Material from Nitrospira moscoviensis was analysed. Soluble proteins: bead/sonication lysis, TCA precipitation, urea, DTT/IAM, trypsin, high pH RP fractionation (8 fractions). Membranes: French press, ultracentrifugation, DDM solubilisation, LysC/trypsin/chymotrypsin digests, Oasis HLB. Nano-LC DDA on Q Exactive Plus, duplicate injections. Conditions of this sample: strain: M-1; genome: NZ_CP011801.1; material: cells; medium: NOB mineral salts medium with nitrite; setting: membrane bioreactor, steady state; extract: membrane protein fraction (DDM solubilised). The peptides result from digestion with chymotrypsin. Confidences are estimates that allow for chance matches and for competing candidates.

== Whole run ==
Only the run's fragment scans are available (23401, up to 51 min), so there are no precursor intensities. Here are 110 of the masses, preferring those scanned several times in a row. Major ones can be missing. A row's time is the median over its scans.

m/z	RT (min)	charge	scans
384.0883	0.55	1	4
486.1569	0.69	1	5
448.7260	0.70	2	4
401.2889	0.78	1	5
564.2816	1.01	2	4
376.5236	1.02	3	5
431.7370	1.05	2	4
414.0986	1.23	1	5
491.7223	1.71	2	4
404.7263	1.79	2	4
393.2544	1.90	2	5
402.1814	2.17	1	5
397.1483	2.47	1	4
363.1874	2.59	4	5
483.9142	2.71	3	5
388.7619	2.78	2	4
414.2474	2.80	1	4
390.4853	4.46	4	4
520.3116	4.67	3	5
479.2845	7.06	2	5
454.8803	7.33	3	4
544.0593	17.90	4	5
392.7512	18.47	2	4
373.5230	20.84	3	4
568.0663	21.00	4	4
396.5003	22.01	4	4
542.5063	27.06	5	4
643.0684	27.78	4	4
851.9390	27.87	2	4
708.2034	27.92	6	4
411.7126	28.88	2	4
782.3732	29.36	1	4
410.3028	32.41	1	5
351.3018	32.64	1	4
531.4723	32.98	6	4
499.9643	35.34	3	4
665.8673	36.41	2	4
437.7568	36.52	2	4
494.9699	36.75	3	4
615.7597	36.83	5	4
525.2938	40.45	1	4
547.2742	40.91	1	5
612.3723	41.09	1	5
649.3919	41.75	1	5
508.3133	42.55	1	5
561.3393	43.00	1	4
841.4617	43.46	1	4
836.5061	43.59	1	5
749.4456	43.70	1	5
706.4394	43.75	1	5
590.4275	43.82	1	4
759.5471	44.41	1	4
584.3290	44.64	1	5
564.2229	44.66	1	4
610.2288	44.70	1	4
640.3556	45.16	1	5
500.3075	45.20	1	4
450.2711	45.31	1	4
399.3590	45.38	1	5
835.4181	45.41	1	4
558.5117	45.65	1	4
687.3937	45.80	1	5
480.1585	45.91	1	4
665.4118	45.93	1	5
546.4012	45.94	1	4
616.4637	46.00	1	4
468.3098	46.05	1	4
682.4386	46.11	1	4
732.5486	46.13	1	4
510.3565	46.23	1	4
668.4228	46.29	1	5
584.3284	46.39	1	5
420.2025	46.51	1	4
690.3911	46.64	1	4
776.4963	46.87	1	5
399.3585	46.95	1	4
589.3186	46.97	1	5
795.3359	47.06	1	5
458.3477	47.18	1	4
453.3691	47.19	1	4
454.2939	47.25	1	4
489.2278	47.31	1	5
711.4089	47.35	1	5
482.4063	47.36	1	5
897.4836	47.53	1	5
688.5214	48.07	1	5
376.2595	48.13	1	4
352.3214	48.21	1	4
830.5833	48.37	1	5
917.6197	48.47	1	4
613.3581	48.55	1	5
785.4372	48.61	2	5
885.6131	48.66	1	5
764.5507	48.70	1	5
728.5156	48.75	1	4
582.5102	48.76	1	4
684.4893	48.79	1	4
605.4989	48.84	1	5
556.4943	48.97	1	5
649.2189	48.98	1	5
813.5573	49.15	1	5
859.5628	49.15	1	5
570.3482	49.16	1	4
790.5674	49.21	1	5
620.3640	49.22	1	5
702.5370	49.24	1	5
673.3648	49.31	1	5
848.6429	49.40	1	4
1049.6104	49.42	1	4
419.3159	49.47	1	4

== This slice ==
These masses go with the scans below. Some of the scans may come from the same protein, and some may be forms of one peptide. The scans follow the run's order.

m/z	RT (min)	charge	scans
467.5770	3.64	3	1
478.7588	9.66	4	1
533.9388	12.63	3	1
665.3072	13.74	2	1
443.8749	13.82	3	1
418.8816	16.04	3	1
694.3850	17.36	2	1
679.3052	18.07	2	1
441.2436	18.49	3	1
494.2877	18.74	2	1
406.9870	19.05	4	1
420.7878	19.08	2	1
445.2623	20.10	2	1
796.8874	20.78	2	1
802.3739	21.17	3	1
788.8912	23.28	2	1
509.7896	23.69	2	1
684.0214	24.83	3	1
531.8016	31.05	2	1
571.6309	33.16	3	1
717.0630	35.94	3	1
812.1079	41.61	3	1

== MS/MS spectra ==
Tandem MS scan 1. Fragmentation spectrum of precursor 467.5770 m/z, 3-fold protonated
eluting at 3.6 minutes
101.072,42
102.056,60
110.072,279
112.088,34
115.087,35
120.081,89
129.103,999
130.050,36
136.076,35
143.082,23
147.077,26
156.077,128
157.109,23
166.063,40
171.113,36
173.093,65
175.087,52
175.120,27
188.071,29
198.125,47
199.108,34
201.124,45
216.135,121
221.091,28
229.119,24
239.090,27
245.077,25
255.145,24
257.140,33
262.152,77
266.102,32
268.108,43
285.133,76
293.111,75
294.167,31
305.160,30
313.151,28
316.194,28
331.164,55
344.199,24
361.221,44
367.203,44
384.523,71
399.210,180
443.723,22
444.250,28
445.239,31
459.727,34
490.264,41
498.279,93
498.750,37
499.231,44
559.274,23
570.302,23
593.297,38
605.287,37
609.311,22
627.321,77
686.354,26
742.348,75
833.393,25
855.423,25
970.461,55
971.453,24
Assigned peaks: 102.056 (immonium E); 110.072 (immonium H); 112.088 (immonium R-NH3); 143.082 (b3-H2O++); 156.077 (y1); 198.125 (b2-H2O); 199.108 (b2-NH3); 216.135 (b2); 294.167 (y2-H2O); 305.160 (y5-H2O++); 313.151 (int(SKD-H2O)); 331.164 (int(SKD)); 399.210 (y3); 498.279 (y4); 593.297 (y10++); 609.311 (y5-H2O); 627.321 (y5); 742.348 (y6); 970.461 (y8)
Best candidate: SKSKDIDEVSRH
Match confidence: firm
From: Protein TolQ (tolQ, A0A0K2GHI7)

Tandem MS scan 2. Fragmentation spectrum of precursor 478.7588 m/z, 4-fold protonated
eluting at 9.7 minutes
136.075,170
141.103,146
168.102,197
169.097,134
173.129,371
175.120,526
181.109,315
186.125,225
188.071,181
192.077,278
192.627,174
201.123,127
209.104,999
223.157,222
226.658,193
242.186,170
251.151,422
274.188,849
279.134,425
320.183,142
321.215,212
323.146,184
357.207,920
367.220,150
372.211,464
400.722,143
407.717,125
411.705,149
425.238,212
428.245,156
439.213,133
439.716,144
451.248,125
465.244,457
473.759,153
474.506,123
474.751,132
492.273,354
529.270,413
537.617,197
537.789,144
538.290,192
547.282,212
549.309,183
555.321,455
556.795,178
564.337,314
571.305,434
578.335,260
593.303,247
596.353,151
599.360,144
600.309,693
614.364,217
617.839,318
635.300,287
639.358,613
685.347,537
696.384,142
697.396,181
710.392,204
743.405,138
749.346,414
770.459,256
Assigned peaks: 175.120 (y1); 192.627 (b3++); 274.188 (y2); 320.183 (y5-NH3++); 357.207 (b6++); 367.220 (b3-NH3); 400.722 (b7++); 428.245 (y7++); 465.244 (b8++); 474.506 (p-NH3++++); 492.273 (y8++); 529.270 (b9++); 556.795 (y9++); 593.303 (b10++); 600.309 (y10++); 639.358 (y5-NH3); 696.384 (b6-NH3); 710.392 (y6-NH3)
Best candidate: ARRITDSEQQAPREVR
Match confidence: firm
From: Putative dCTP deaminase (NITMOv2_3786, A0A0K2GHR9)

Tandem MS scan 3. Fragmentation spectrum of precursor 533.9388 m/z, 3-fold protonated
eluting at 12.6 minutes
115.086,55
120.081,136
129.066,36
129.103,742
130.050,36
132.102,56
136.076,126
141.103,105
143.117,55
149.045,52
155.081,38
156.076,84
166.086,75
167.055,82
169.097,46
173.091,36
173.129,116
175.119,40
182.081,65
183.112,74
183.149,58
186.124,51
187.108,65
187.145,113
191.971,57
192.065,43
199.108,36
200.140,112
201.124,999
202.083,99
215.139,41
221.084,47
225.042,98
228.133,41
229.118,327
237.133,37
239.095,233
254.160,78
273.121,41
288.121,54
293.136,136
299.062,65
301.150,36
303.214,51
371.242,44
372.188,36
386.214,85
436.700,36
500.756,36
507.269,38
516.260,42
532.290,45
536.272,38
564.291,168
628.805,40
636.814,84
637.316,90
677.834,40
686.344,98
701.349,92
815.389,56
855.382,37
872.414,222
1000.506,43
Assigned peaks: 120.081 (immonium F); 166.086 (y1); 201.124 (a2); 229.118 (b2); 273.121 (int(SNA)); 301.150 (int(VSN)); 372.188 (int(VSNA)); 500.756 (y9++); 507.269 (y4); 536.272 (y10++); 564.291 (y5); 636.814 (y12++); 637.316 (y12++ isotope); 677.834 (y13-NH3++); 686.344 (y13++); 701.349 (y6); 815.389 (y7); 855.382 (y8-NH3); 872.414 (y8); 1000.506 (y9)
Best candidate: DLVSNAKGNHGGRQF
Match confidence: firm
From: Glucose-6-phosphate isomerase (NITMOv2_0275, A0A0K2G769)

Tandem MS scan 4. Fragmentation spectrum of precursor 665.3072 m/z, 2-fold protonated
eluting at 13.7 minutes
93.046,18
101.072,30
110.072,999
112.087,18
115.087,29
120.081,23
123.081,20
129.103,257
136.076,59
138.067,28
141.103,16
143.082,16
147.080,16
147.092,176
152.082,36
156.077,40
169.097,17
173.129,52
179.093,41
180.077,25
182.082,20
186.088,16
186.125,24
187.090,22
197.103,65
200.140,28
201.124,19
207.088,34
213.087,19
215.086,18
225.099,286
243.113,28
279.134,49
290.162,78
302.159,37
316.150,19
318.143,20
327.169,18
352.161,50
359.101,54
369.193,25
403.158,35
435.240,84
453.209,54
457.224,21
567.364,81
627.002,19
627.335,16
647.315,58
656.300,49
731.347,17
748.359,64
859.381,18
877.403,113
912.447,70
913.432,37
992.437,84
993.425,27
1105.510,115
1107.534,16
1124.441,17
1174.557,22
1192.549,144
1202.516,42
Assigned peaks: 110.072 (immonium H); 112.087 (immonium R-NH3); 136.076 (immonium Y); 173.129 (int(SL-CO)); 182.082 (y1); 197.103 (a2); 201.124 (int(SL)); 207.088 (b2-H2O); 213.087 (int(PD)); 225.099 (b2); 279.134 (y2); 316.150 (int(SLD)); 435.240 (y3); 453.209 (b4); 647.315 (y5); 656.300 (p-H2O++); 731.347 (y6-NH3); 748.359 (y6); 859.381 (y7-H2O); 877.403 (y7); 992.437 (y8); 1105.510 (y9); 1174.557 (y10-H2O); 1192.549 (y10)
Best candidate: HSLDETPDRPY
Match confidence: firm
From: Putative dCTP deaminase (NITMOv2_3786, A0A0K2GHR9)

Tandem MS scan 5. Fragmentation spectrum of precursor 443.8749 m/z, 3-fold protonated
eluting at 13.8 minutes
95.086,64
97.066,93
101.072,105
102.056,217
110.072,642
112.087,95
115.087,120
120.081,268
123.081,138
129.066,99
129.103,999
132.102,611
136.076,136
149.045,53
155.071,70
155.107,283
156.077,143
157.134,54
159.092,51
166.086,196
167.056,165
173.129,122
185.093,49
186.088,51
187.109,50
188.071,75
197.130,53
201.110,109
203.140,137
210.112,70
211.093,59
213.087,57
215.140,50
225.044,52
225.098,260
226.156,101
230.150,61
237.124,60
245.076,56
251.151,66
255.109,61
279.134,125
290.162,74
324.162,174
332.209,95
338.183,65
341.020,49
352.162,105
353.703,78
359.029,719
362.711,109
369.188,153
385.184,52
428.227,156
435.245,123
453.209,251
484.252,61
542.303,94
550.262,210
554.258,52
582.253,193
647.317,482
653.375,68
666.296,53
The same neutral mass as scan 4, in a different charge state and at about the same time. Shared peaks include scan 4's b2, b4, y2 and y5.
Assigned peaks: 102.056 (immonium E); 110.072 (immonium H); 112.087 (immonium R-NH3); 136.076 (immonium Y); 225.098 (b2); 279.134 (y2); 324.162 (y5++); 338.183 (b3); 369.188 (int(PDR)); 453.209 (b4); 550.262 (y4); 554.258 (a5); 582.253 (b5); 647.317 (y5)
Best candidate: HSLDETPDRPY
Match confidence: firm
From: Putative dCTP deaminase (NITMOv2_3786, A0A0K2GHR9)

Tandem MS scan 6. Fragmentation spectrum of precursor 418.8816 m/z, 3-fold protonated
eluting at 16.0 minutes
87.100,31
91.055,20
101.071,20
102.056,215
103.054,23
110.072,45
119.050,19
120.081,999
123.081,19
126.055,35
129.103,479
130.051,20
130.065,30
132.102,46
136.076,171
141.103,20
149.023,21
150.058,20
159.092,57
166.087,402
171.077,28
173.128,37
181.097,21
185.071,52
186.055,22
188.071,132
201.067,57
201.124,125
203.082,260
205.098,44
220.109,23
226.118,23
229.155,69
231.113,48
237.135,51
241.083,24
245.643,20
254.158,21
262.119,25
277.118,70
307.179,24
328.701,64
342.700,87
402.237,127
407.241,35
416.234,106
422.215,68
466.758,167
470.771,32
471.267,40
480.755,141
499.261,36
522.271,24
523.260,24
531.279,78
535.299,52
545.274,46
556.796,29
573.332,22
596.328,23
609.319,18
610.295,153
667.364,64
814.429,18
Assigned peaks: 101.071 (immonium Q); 102.056 (immonium E); 120.081 (immonium F); 166.087 (y1); 277.118 (y2-H2O); 307.179 (b5++); 342.700 (b6++); 416.234 (b7++); 480.755 (b8++); 545.274 (b9++); 596.328 (b5-NH3); 667.364 (b6-NH3); 814.429 (b7-NH3)
Best candidate: RRQTAAFEEF
Match confidence: firm
From: Putative dCTP deaminase (NITMOv2_3786, A0A0K2GHR9)

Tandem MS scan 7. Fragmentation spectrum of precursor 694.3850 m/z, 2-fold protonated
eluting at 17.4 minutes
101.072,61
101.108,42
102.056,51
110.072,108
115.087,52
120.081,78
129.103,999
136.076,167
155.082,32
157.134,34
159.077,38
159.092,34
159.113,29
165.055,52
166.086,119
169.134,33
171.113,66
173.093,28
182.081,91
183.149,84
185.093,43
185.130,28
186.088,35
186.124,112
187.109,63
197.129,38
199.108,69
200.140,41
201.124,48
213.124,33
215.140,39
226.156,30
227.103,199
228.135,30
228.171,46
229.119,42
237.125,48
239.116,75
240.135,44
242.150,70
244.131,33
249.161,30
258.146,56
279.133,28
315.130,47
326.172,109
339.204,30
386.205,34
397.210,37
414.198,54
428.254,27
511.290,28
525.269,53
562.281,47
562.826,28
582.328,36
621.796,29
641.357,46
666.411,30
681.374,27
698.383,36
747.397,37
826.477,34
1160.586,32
Assigned peaks: 101.108 (a1); 102.056 (immonium E); 120.081 (immonium F); 166.086 (y1); 228.171 (b2); 237.125 (y2); 339.204 (b3-H2O); 428.254 (b4); 525.269 (b5-NH3); 562.281 (y5); 641.357 (b6); 698.383 (b7); 747.397 (y7); 826.477 (b8); 1160.586 (y11)
Best candidate: KVEANVGKPEVAF
Match confidence: firm
From: Elongation factor G (fusA, A0A0K2G9I2)

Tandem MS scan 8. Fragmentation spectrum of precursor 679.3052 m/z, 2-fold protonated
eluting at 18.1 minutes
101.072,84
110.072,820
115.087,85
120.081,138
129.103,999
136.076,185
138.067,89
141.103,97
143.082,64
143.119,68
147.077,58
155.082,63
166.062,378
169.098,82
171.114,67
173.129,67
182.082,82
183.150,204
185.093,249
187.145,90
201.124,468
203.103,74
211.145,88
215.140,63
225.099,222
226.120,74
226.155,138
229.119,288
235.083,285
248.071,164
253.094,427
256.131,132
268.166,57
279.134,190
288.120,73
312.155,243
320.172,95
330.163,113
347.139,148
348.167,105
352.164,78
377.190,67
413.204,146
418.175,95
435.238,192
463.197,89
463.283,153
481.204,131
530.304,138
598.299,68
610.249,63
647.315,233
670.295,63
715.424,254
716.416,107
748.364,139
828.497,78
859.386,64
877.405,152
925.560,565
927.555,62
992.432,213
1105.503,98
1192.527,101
Compared with scan 5, the neutral mass is about 27.99 Da heavier. Shared peaks include scan 5's y2 and y5. Moved by the same mass: scan 5's b2 to 253.094, b4 to 481.204, b5 to 610.249.
Assigned peaks: 110.072 (immonium H); 136.076 (immonium Y); 138.067 (a1); 166.062 (b1); 173.129 (int(SL-CO)); 182.082 (y1); 201.124 (int(SL)); 225.099 (a2); 229.119 (int(LD)); 235.083 (b2-H2O); 253.094 (b2); 279.134 (y2); 348.167 (b3-H2O); 435.238 (y3); 463.197 (b4-H2O); 481.204 (b4); 610.249 (b5); 647.315 (y5); 670.295 (p-H2O++); 748.364 (y6); 859.386 (y7-H2O); 877.405 (y7); 992.432 (y8); 1105.503 (y9)
Best candidate: [+27.9949]-HSLDETPDRPY
Match confidence: good
From: Putative dCTP deaminase (NITMOv2_3786, A0A0K2GHR9)

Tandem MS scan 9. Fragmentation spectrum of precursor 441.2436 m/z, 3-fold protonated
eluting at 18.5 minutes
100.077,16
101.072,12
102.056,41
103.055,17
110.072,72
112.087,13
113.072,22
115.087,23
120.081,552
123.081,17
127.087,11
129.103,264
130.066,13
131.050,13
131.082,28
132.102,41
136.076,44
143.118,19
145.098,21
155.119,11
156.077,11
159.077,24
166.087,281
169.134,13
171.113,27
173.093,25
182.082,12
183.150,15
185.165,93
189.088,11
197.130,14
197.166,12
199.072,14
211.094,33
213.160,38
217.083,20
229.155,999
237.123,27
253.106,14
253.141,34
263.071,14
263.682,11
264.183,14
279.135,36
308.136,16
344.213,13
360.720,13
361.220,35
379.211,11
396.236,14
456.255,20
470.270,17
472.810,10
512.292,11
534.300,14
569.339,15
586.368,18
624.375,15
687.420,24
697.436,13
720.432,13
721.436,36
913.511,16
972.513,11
Assigned peaks: 102.056 (immonium E); 112.087 (immonium R-NH3); 120.081 (immonium F); 143.118 (a2); 166.087 (y1); 171.113 (b2); 237.123 (y2); 456.255 (b4); 534.300 (b10-H2O++); 569.339 (b5); 697.436 (b6); 913.511 (b8)
Best candidate: LGERLKTDTAAF
Match confidence: firm
From: Uncharacterized protein (NITMOv2_3174, A0A0K2GF39)

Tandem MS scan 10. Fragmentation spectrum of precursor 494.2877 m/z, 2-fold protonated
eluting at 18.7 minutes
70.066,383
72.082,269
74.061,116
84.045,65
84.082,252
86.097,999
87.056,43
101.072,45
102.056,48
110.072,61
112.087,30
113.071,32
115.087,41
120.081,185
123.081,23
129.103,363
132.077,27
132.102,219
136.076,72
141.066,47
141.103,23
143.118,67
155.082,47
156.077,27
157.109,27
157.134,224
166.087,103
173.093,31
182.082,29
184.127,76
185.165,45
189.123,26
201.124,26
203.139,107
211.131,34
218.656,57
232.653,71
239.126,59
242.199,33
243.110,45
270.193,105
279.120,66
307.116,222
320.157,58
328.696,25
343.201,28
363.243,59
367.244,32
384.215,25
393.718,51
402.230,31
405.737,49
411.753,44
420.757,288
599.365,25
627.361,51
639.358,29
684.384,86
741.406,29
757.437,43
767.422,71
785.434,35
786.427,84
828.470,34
Assigned peaks: 70.066 (immonium P); 74.061 (immonium T); 86.097 (immonium L/I); 112.087 (immonium R-NH3); 132.102 (y1); 136.076 (immonium Y); 203.139 (y2); 232.653 (b4++); 242.199 (a2); 270.193 (b2); 343.201 (y4-H2O); 367.244 (b3); 384.215 (b7-H2O++); 599.365 (a5); 627.361 (b5); 684.384 (b6); 757.437 (a7); 767.422 (b7-H2O); 785.434 (b7)
Best candidate: RIPPYGTAL
Match confidence: firm
From: Putative dCTP deaminase (NITMOv2_3786, A0A0K2GHR9)

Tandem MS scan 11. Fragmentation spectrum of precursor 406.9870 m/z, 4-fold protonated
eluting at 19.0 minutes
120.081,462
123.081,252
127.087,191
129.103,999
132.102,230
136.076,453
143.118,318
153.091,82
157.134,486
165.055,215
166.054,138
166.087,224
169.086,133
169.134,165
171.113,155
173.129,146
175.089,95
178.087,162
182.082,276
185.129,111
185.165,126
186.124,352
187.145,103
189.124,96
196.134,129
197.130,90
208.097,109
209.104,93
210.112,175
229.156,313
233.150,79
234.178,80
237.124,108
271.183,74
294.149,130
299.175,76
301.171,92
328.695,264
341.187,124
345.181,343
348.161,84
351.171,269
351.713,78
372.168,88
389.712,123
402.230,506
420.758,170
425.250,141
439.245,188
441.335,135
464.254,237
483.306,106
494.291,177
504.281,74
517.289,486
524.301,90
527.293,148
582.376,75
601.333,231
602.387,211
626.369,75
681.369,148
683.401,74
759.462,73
Assigned peaks: none
Best candidate: unassigned

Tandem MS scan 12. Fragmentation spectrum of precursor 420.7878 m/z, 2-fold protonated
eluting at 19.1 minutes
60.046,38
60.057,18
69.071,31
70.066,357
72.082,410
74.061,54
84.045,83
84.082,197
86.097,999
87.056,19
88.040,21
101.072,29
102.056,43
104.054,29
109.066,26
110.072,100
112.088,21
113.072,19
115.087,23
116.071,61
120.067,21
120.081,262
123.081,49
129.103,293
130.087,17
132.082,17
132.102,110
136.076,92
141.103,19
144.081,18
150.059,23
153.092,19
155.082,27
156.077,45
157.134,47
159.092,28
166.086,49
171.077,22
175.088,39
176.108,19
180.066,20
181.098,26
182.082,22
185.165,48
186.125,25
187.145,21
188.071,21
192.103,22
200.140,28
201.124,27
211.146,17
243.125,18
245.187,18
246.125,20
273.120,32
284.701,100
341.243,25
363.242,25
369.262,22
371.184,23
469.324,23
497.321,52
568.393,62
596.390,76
Assigned peaks: none
Best candidate: unidentified

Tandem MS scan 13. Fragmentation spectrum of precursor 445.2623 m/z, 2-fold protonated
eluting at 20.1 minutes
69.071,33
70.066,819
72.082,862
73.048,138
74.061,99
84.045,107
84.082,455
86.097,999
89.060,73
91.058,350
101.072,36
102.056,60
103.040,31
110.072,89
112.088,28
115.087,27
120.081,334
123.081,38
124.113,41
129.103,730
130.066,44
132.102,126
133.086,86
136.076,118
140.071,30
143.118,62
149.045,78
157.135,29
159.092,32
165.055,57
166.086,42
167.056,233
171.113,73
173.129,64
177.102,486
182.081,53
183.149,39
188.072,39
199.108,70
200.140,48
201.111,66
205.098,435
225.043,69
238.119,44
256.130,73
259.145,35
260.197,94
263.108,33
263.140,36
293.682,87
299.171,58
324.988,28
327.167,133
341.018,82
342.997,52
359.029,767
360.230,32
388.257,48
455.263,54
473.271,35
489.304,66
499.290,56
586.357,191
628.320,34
Assigned peaks: 70.066 (immonium P); 72.082 (immonium V); 74.061 (immonium T); 84.082 (immonium K-NH3); 86.097 (immonium L/I); 120.081 (immonium F); 132.102 (y1); 171.113 (int(PT-CO)); 177.102 (a2); 199.108 (int(PT)); 200.140 (int(AK)); 205.098 (b2); 238.119 (int(PTG-H2O)); 256.130 (int(PTG)); 260.197 (y2); 293.682 (y6++); 327.167 (int(PTGA)); 388.257 (y4); 455.263 (int(PTGAK)); 489.304 (y5); 586.357 (y6)
Best candidate: GFVPTGAKL
Match confidence: good
From: Uncharacterized protein (NITMOv2_0732, A0A0K2G884)

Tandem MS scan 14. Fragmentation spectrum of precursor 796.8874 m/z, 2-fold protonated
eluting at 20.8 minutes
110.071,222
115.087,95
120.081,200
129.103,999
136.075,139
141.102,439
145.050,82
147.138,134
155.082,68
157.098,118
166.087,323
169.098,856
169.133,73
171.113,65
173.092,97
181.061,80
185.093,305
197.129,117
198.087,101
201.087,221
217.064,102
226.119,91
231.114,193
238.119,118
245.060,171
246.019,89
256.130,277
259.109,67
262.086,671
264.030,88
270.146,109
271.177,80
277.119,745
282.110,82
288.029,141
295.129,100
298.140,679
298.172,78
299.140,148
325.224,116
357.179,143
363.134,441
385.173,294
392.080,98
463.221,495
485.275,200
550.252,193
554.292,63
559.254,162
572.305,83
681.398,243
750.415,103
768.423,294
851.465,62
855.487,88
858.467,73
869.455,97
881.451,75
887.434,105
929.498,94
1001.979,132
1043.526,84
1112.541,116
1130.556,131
Assigned peaks: 120.081 (immonium F); 166.087 (y1); 198.087 (b2-CH4SO); 238.119 (int(SPA-H2O)); 245.060 (b2-NH3); 256.130 (int(SPA)); 262.086 (b2); 277.119 (y2-H2O); 295.129 (y2); 298.140 (int(PAE)); 325.224 (int(PVK)); 357.179 (int(AEGV)); 363.134 (b3); 385.173 (int(SPAE)); 463.221 (y4); 550.252 (y5); 559.254 (b5); 887.434 (b8); 1043.526 (b10); 1112.541 (b11-H2O); 1130.556 (b11)
Best candidate: M[+15.9949]NTPVKAEGVSPAEF
Match confidence: firm
From: Uncharacterized protein (NITMOv2_0732, A0A0K2G884)

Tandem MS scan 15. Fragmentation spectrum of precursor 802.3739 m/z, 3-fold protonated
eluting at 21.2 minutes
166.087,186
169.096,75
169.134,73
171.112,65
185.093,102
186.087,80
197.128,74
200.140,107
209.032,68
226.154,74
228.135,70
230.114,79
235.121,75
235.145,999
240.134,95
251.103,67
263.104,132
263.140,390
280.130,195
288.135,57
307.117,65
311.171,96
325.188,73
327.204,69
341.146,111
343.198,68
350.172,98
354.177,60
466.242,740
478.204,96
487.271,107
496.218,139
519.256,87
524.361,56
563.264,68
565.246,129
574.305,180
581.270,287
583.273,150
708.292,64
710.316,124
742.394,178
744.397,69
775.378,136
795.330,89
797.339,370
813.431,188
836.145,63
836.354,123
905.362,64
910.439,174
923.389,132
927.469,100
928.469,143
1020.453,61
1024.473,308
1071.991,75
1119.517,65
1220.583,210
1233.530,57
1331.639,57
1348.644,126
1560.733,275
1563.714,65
Assigned peaks: 169.134 (int(PV-CO)); 185.093 (int(SP)); 197.128 (int(PV)); 200.140 (int(NL-CO)); 228.135 (int(NL)); 235.121 (int(HP)); 235.145 (a2); 251.103 (int(YS)); 263.140 (b2); 311.171 (int(PVN)); 325.188 (int(QPV)); 327.204 (int(VNL)); 341.146 (int(PDQ)); 350.172 (b3); 466.242 (y4); 478.204 (int(HPDQ)); 496.218 (int(PSSSH)); 581.270 (y5); 710.316 (y6); 797.339 (y7); 1024.473 (y9); 1071.991 (y20++); 1220.583 (y11); 1348.644 (y12); 1560.733 (y14)
Best candidate: VYSPSSSHPDQPVNLSEN[+0.9840]GRAY
Match confidence: firm
From: Putative dCTP deaminase (NITMOv2_3786, A0A0K2GHR9)

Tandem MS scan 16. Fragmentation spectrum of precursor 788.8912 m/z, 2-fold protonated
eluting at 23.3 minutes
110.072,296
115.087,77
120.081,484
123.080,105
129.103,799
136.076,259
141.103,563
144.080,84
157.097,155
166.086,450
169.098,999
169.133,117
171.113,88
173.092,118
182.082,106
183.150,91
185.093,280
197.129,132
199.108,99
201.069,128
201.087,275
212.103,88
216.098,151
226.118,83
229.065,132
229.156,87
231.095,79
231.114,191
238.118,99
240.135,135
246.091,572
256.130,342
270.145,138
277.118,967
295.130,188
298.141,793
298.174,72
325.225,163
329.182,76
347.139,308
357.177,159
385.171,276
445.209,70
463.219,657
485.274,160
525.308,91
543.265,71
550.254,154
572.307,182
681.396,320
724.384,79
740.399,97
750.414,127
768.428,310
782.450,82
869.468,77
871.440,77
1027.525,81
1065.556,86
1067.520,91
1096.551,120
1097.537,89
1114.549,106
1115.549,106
Against scan 14, this peptide measures about 15.99 Da lighter. Recurring here: that scan's y1, y2, y4 and y5. Shifted by that mass: scan 14's b2 to 246.091, b3 to 347.139, b5 to 543.265, b8 to 871.440, b10 to 1027.525.
Assigned peaks: 120.081 (immonium F); 166.086 (y1); 229.065 (b2-NH3); 238.118 (int(SPA-H2O)); 246.091 (b2); 256.130 (int(SPA)); 277.118 (y2-H2O); 295.130 (y2); 298.141 (int(PAE)); 325.225 (int(PVK)); 329.182 (int(KAE)); 347.139 (b3); 357.177 (int(AEGV)); 385.171 (int(SPAE)); 445.209 (y4-H2O); 463.219 (y4); 543.265 (b5); 550.254 (y5); 724.384 (b7-H2O); 871.440 (b8); 1027.525 (b10); 1096.551 (b11-H2O); 1097.537 (b11-NH3); 1114.549 (b11); 1115.549 (b11 isotope)
Best candidate: MNTPVKAEGVSPAEF
Match confidence: firm
From: Uncharacterized protein (NITMOv2_0732, A0A0K2G884)

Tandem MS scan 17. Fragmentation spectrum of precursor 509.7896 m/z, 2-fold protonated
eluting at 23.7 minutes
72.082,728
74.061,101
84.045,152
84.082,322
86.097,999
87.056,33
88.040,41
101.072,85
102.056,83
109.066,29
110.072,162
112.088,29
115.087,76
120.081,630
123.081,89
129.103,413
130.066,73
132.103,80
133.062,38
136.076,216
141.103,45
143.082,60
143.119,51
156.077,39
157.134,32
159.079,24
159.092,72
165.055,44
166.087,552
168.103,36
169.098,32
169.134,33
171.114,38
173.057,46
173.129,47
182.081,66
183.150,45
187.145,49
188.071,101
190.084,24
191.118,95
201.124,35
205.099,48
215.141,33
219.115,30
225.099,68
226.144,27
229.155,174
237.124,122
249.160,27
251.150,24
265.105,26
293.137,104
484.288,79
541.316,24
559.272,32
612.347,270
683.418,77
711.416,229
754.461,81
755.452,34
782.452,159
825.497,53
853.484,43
Assigned peaks: 72.082 (immonium V); 86.097 (immonium L/I); 88.040 (immonium D); 112.088 (immonium R-NH3); 115.087 (int(AA-CO)); 120.081 (immonium F); 143.082 (int(AA)); 143.119 (int(AV-CO)); 166.087 (y1); 171.114 (int(AV)); 173.057 (int(DG)); 219.115 (y2-H2O); 237.124 (y2); 484.288 (b4); 541.316 (b5); 612.347 (b6); 683.418 (a7); 711.416 (b7); 754.461 (a8); 782.452 (b8); 825.497 (a9); 853.484 (b9)
Best candidate: RVLDGAVAAF
Match confidence: good
From: Elongation factor G (fusA, A0A0K2G9I2)

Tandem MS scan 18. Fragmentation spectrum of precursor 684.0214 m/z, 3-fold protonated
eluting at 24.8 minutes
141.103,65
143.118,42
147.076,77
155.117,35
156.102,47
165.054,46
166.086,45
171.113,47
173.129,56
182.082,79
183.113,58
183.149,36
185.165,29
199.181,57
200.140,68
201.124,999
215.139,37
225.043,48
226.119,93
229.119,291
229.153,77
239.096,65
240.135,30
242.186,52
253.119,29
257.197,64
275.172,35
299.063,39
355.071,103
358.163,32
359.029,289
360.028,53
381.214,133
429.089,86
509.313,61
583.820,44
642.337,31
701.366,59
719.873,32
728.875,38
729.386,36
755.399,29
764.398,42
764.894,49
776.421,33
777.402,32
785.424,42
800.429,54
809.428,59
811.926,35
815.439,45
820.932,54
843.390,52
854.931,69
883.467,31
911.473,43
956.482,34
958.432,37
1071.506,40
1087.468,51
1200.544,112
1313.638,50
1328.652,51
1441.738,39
Assigned peaks: 182.082 (y1); 201.124 (a2); 229.119 (b2); 253.119 (y2); 358.163 (int(DEL)); 381.214 (y3); 509.313 (y4); 854.931 (y15++); 883.467 (b8); 911.473 (y16++)
Best candidate: DILGVDRNVSDDELKKAY
Match confidence: good
From: Chaperone protein DnaJ (dnaJ, A0A0K2GD60)

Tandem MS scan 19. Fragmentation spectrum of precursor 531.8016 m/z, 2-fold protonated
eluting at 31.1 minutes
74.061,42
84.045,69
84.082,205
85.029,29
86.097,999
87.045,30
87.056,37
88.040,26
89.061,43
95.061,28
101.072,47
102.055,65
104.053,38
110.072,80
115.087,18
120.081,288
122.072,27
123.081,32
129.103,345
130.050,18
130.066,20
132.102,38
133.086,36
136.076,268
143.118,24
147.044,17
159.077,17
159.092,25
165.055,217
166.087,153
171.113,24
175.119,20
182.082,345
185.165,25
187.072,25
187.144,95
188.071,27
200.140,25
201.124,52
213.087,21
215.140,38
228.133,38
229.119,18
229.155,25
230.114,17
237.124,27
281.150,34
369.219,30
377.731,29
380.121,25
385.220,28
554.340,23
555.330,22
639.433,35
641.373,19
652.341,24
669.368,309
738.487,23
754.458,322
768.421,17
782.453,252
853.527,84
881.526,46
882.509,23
Assigned peaks: 86.097 (immonium L/I); 87.056 (immonium N); 88.040 (a1); 136.076 (immonium Y); 143.118 (int(IG-CO)); 171.113 (int(IG)); 182.082 (y1); 200.140 (int(NL-CO)); 201.124 (a2); 228.133 (int(NL)); 229.119 (b2); 281.150 (y2); 385.220 (b3); 555.330 (b5); 641.373 (a6); 652.341 (b6-NH3); 669.368 (b6); 754.458 (a7); 782.453 (b7); 853.527 (a8); 881.526 (b8)
Best candidate: DLRIGNLVY
Match confidence: good
From: Putative dCTP deaminase (NITMOv2_3786, A0A0K2GHR9)

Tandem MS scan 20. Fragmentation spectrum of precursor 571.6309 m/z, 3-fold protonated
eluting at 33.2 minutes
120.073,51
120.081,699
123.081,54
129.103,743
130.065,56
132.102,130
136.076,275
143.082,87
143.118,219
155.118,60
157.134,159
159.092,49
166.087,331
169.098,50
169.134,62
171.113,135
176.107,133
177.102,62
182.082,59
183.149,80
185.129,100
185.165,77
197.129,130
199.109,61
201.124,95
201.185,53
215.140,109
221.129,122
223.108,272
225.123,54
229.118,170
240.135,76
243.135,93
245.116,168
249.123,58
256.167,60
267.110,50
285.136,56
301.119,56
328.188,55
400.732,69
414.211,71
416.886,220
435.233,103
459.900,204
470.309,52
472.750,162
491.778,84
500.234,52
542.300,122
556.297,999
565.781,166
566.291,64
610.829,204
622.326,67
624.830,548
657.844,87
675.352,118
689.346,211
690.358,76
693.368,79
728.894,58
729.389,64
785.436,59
Assigned peaks: 120.081 (immonium F); 166.087 (y1); 223.108 (y2); 414.211 (b4); 435.233 (b8++); 491.778 (b9++); 556.297 (b10++); 624.830 (b11++); 689.346 (b12++)
Best candidate: RAGEIARDIEHELGF
Match confidence: firm
From: Lipoprotein-releasing system, transmembrane protein LolC (lolC, A0A0K2GDK8)

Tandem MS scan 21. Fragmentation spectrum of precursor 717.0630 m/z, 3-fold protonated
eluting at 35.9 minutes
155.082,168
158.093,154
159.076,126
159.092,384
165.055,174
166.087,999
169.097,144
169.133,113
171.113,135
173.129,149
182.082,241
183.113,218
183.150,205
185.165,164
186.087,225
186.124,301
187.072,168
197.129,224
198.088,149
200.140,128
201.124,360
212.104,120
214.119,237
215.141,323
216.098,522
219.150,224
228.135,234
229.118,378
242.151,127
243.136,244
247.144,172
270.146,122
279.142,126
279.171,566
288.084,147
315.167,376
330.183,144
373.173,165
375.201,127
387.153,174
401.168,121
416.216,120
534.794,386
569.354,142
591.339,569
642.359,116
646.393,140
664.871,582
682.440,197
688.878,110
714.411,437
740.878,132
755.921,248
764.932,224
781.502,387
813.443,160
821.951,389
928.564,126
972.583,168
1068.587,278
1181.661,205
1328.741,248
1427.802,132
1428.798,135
Assigned peaks: 166.087 (y1); 169.097 (b2-NH3); 173.129 (int(VT-CO)); 183.113 (int(VT-H2O)); 186.124 (b2); 198.088 (int(TN-H2O)); 200.140 (int(VQ-CO)); 201.124 (int(VT)); 214.119 (int(NV)); 215.141 (int(EI-CO)); 216.098 (int(TN)); 219.150 (int(FV-CO)); 228.135 (int(VQ)); 229.118 (int(DI)); 242.151 (int(QL)); 243.136 (int(EI)); 247.144 (int(FV)); 279.171 (y2); 288.084 (int(GDD)); 315.167 (int(VTN)); 387.153 (int(VGDD)); 401.168 (int(GDDI)); 534.794 (b10++); 569.354 (b5); 591.339 (b11++); 664.871 (b12++); 682.440 (b6); 714.411 (b13++); 755.921 (b14-H2O++); 764.932 (b14++); 781.502 (b7); 813.443 (b15-NH3++); 821.951 (b15++); 1068.587 (b10); 1181.661 (b11); 1328.741 (b12); 1427.802 (b13); 1428.798 (b13 isotope)
Best candidate: GKRVQLVGDDIFVTNVEIF
Match confidence: firm
From: Enolase (eno, A0A0K2GFS9)

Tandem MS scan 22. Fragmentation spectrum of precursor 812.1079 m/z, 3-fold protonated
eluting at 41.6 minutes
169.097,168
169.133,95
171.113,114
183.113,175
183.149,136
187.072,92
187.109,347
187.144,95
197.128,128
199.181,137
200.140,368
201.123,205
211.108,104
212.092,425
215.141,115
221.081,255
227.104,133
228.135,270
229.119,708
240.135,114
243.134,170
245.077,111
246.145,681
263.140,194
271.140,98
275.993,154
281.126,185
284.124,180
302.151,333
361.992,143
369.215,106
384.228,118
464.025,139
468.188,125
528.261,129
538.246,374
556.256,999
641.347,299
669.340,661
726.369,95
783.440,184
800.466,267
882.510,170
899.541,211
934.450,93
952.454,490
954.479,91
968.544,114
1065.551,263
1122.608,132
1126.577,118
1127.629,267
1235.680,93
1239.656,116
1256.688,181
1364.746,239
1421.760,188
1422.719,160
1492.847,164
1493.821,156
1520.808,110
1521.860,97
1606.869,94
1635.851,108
Assigned peaks: 171.113 (int(IG)); 187.072 (int(EG)); 200.140 (int(KA)); 215.141 (int(EI-CO)); 227.104 (int(PE)); 228.135 (y2-H2O); 229.119 (y2-NH3); 243.134 (int(EI)); 245.077 (int(ED)); 246.145 (y2); 271.140 (int(GVN)); 284.124 (int(GPE)); 384.228 (y4-H2O); 468.188 (b4-NH3); 528.261 (a5); 538.246 (b5-H2O); 556.256 (b5); 641.347 (a6); 669.340 (b6); 726.369 (b7); 783.440 (y7-NH3); 800.466 (y7); 882.510 (y8-NH3); 899.541 (y8); 934.450 (b9-H2O); 952.454 (b9); 1065.551 (b10); 1127.629 (y10); 1239.656 (y11-NH3); 1256.688 (y11); 1422.719 (b13)
Best candidate: [-17.0265]-QNMKAIGPEILEDLVRLEGVNL
Match confidence: firm
From: Putative dCTP deaminase (NITMOv2_3786, A0A0K2GHR9)

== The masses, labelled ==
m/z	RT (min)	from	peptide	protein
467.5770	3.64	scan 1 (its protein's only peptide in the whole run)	SKSKDIDEVSRH	tolQ (rests on one peptide)
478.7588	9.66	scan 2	ARRITDSEQQAPREVR	Putative dCTP deaminase (A0A0K2GHR9)
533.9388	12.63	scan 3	DLVSNAKGNHGGRQF	Glucose-6-phosphate isomerase (A0A0K2G769)
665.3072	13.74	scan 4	HSLDETPDRPY	Putative dCTP deaminase (A0A0K2GHR9)
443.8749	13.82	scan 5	HSLDETPDRPY	Putative dCTP deaminase (A0A0K2GHR9)
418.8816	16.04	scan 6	RRQTAAFEEF	Putative dCTP deaminase (A0A0K2GHR9)
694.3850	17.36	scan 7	KVEANVGKPEVAF	fusA
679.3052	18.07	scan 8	[+27.9949]-HSLDETPDRPY	Putative dCTP deaminase (A0A0K2GHR9)
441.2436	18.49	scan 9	LGERLKTDTAAF	Uncharacterized protein (A0A0K2GF39)
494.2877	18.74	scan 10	RIPPYGTAL	Putative dCTP deaminase (A0A0K2GHR9)
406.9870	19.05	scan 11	no label	-
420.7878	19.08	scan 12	no label	-
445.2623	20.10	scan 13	GFVPTGAKL	Uncharacterized protein (A0A0K2G884)
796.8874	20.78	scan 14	M[+15.9949]NTPVKAEGVSPAEF	Uncharacterized protein (A0A0K2G884)
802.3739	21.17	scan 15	VYSPSSSHPDQPVNLSEN[+0.9840]GRAY	Putative dCTP deaminase (A0A0K2GHR9)
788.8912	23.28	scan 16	MNTPVKAEGVSPAEF	Uncharacterized protein (A0A0K2G884)
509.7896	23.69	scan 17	RVLDGAVAAF	fusA
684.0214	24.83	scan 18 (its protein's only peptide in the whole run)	DILGVDRNVSDDELKKAY	dnaJ (rests on one peptide)
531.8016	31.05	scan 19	DLRIGNLVY	Putative dCTP deaminase (A0A0K2GHR9)
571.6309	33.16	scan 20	RAGEIARDIEHELGF	lolC
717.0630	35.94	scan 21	GKRVQLVGDDIFVTNVEIF	eno
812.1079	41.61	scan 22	[-17.0265]-QNMKAIGPEILEDLVRLEGVNL	Putative dCTP deaminase (A0A0K2GHR9)

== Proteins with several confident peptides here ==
- Scans 2, 4, 5, 6, 8, 10, 15, 19 and 22: 7 peptides of Putative dCTP deaminase (NITMOv2_3786, A0A0K2GHR9). These scans cover residues 33-70, 140-150, 155-176 and 208-233 of its 304 residues.
- Scans 7 and 17: 2 peptides of Elongation factor G (fusA, A0A0K2G9I2). These scans cover residues 97-106 and 470-482 of its 693 residues.
- Scans 13, 14 and 16: 2 peptides of Uncharacterized protein (NITMOv2_0732, A0A0K2G884). These scans cover residues 185-199 and 411-419 of its 567 residues.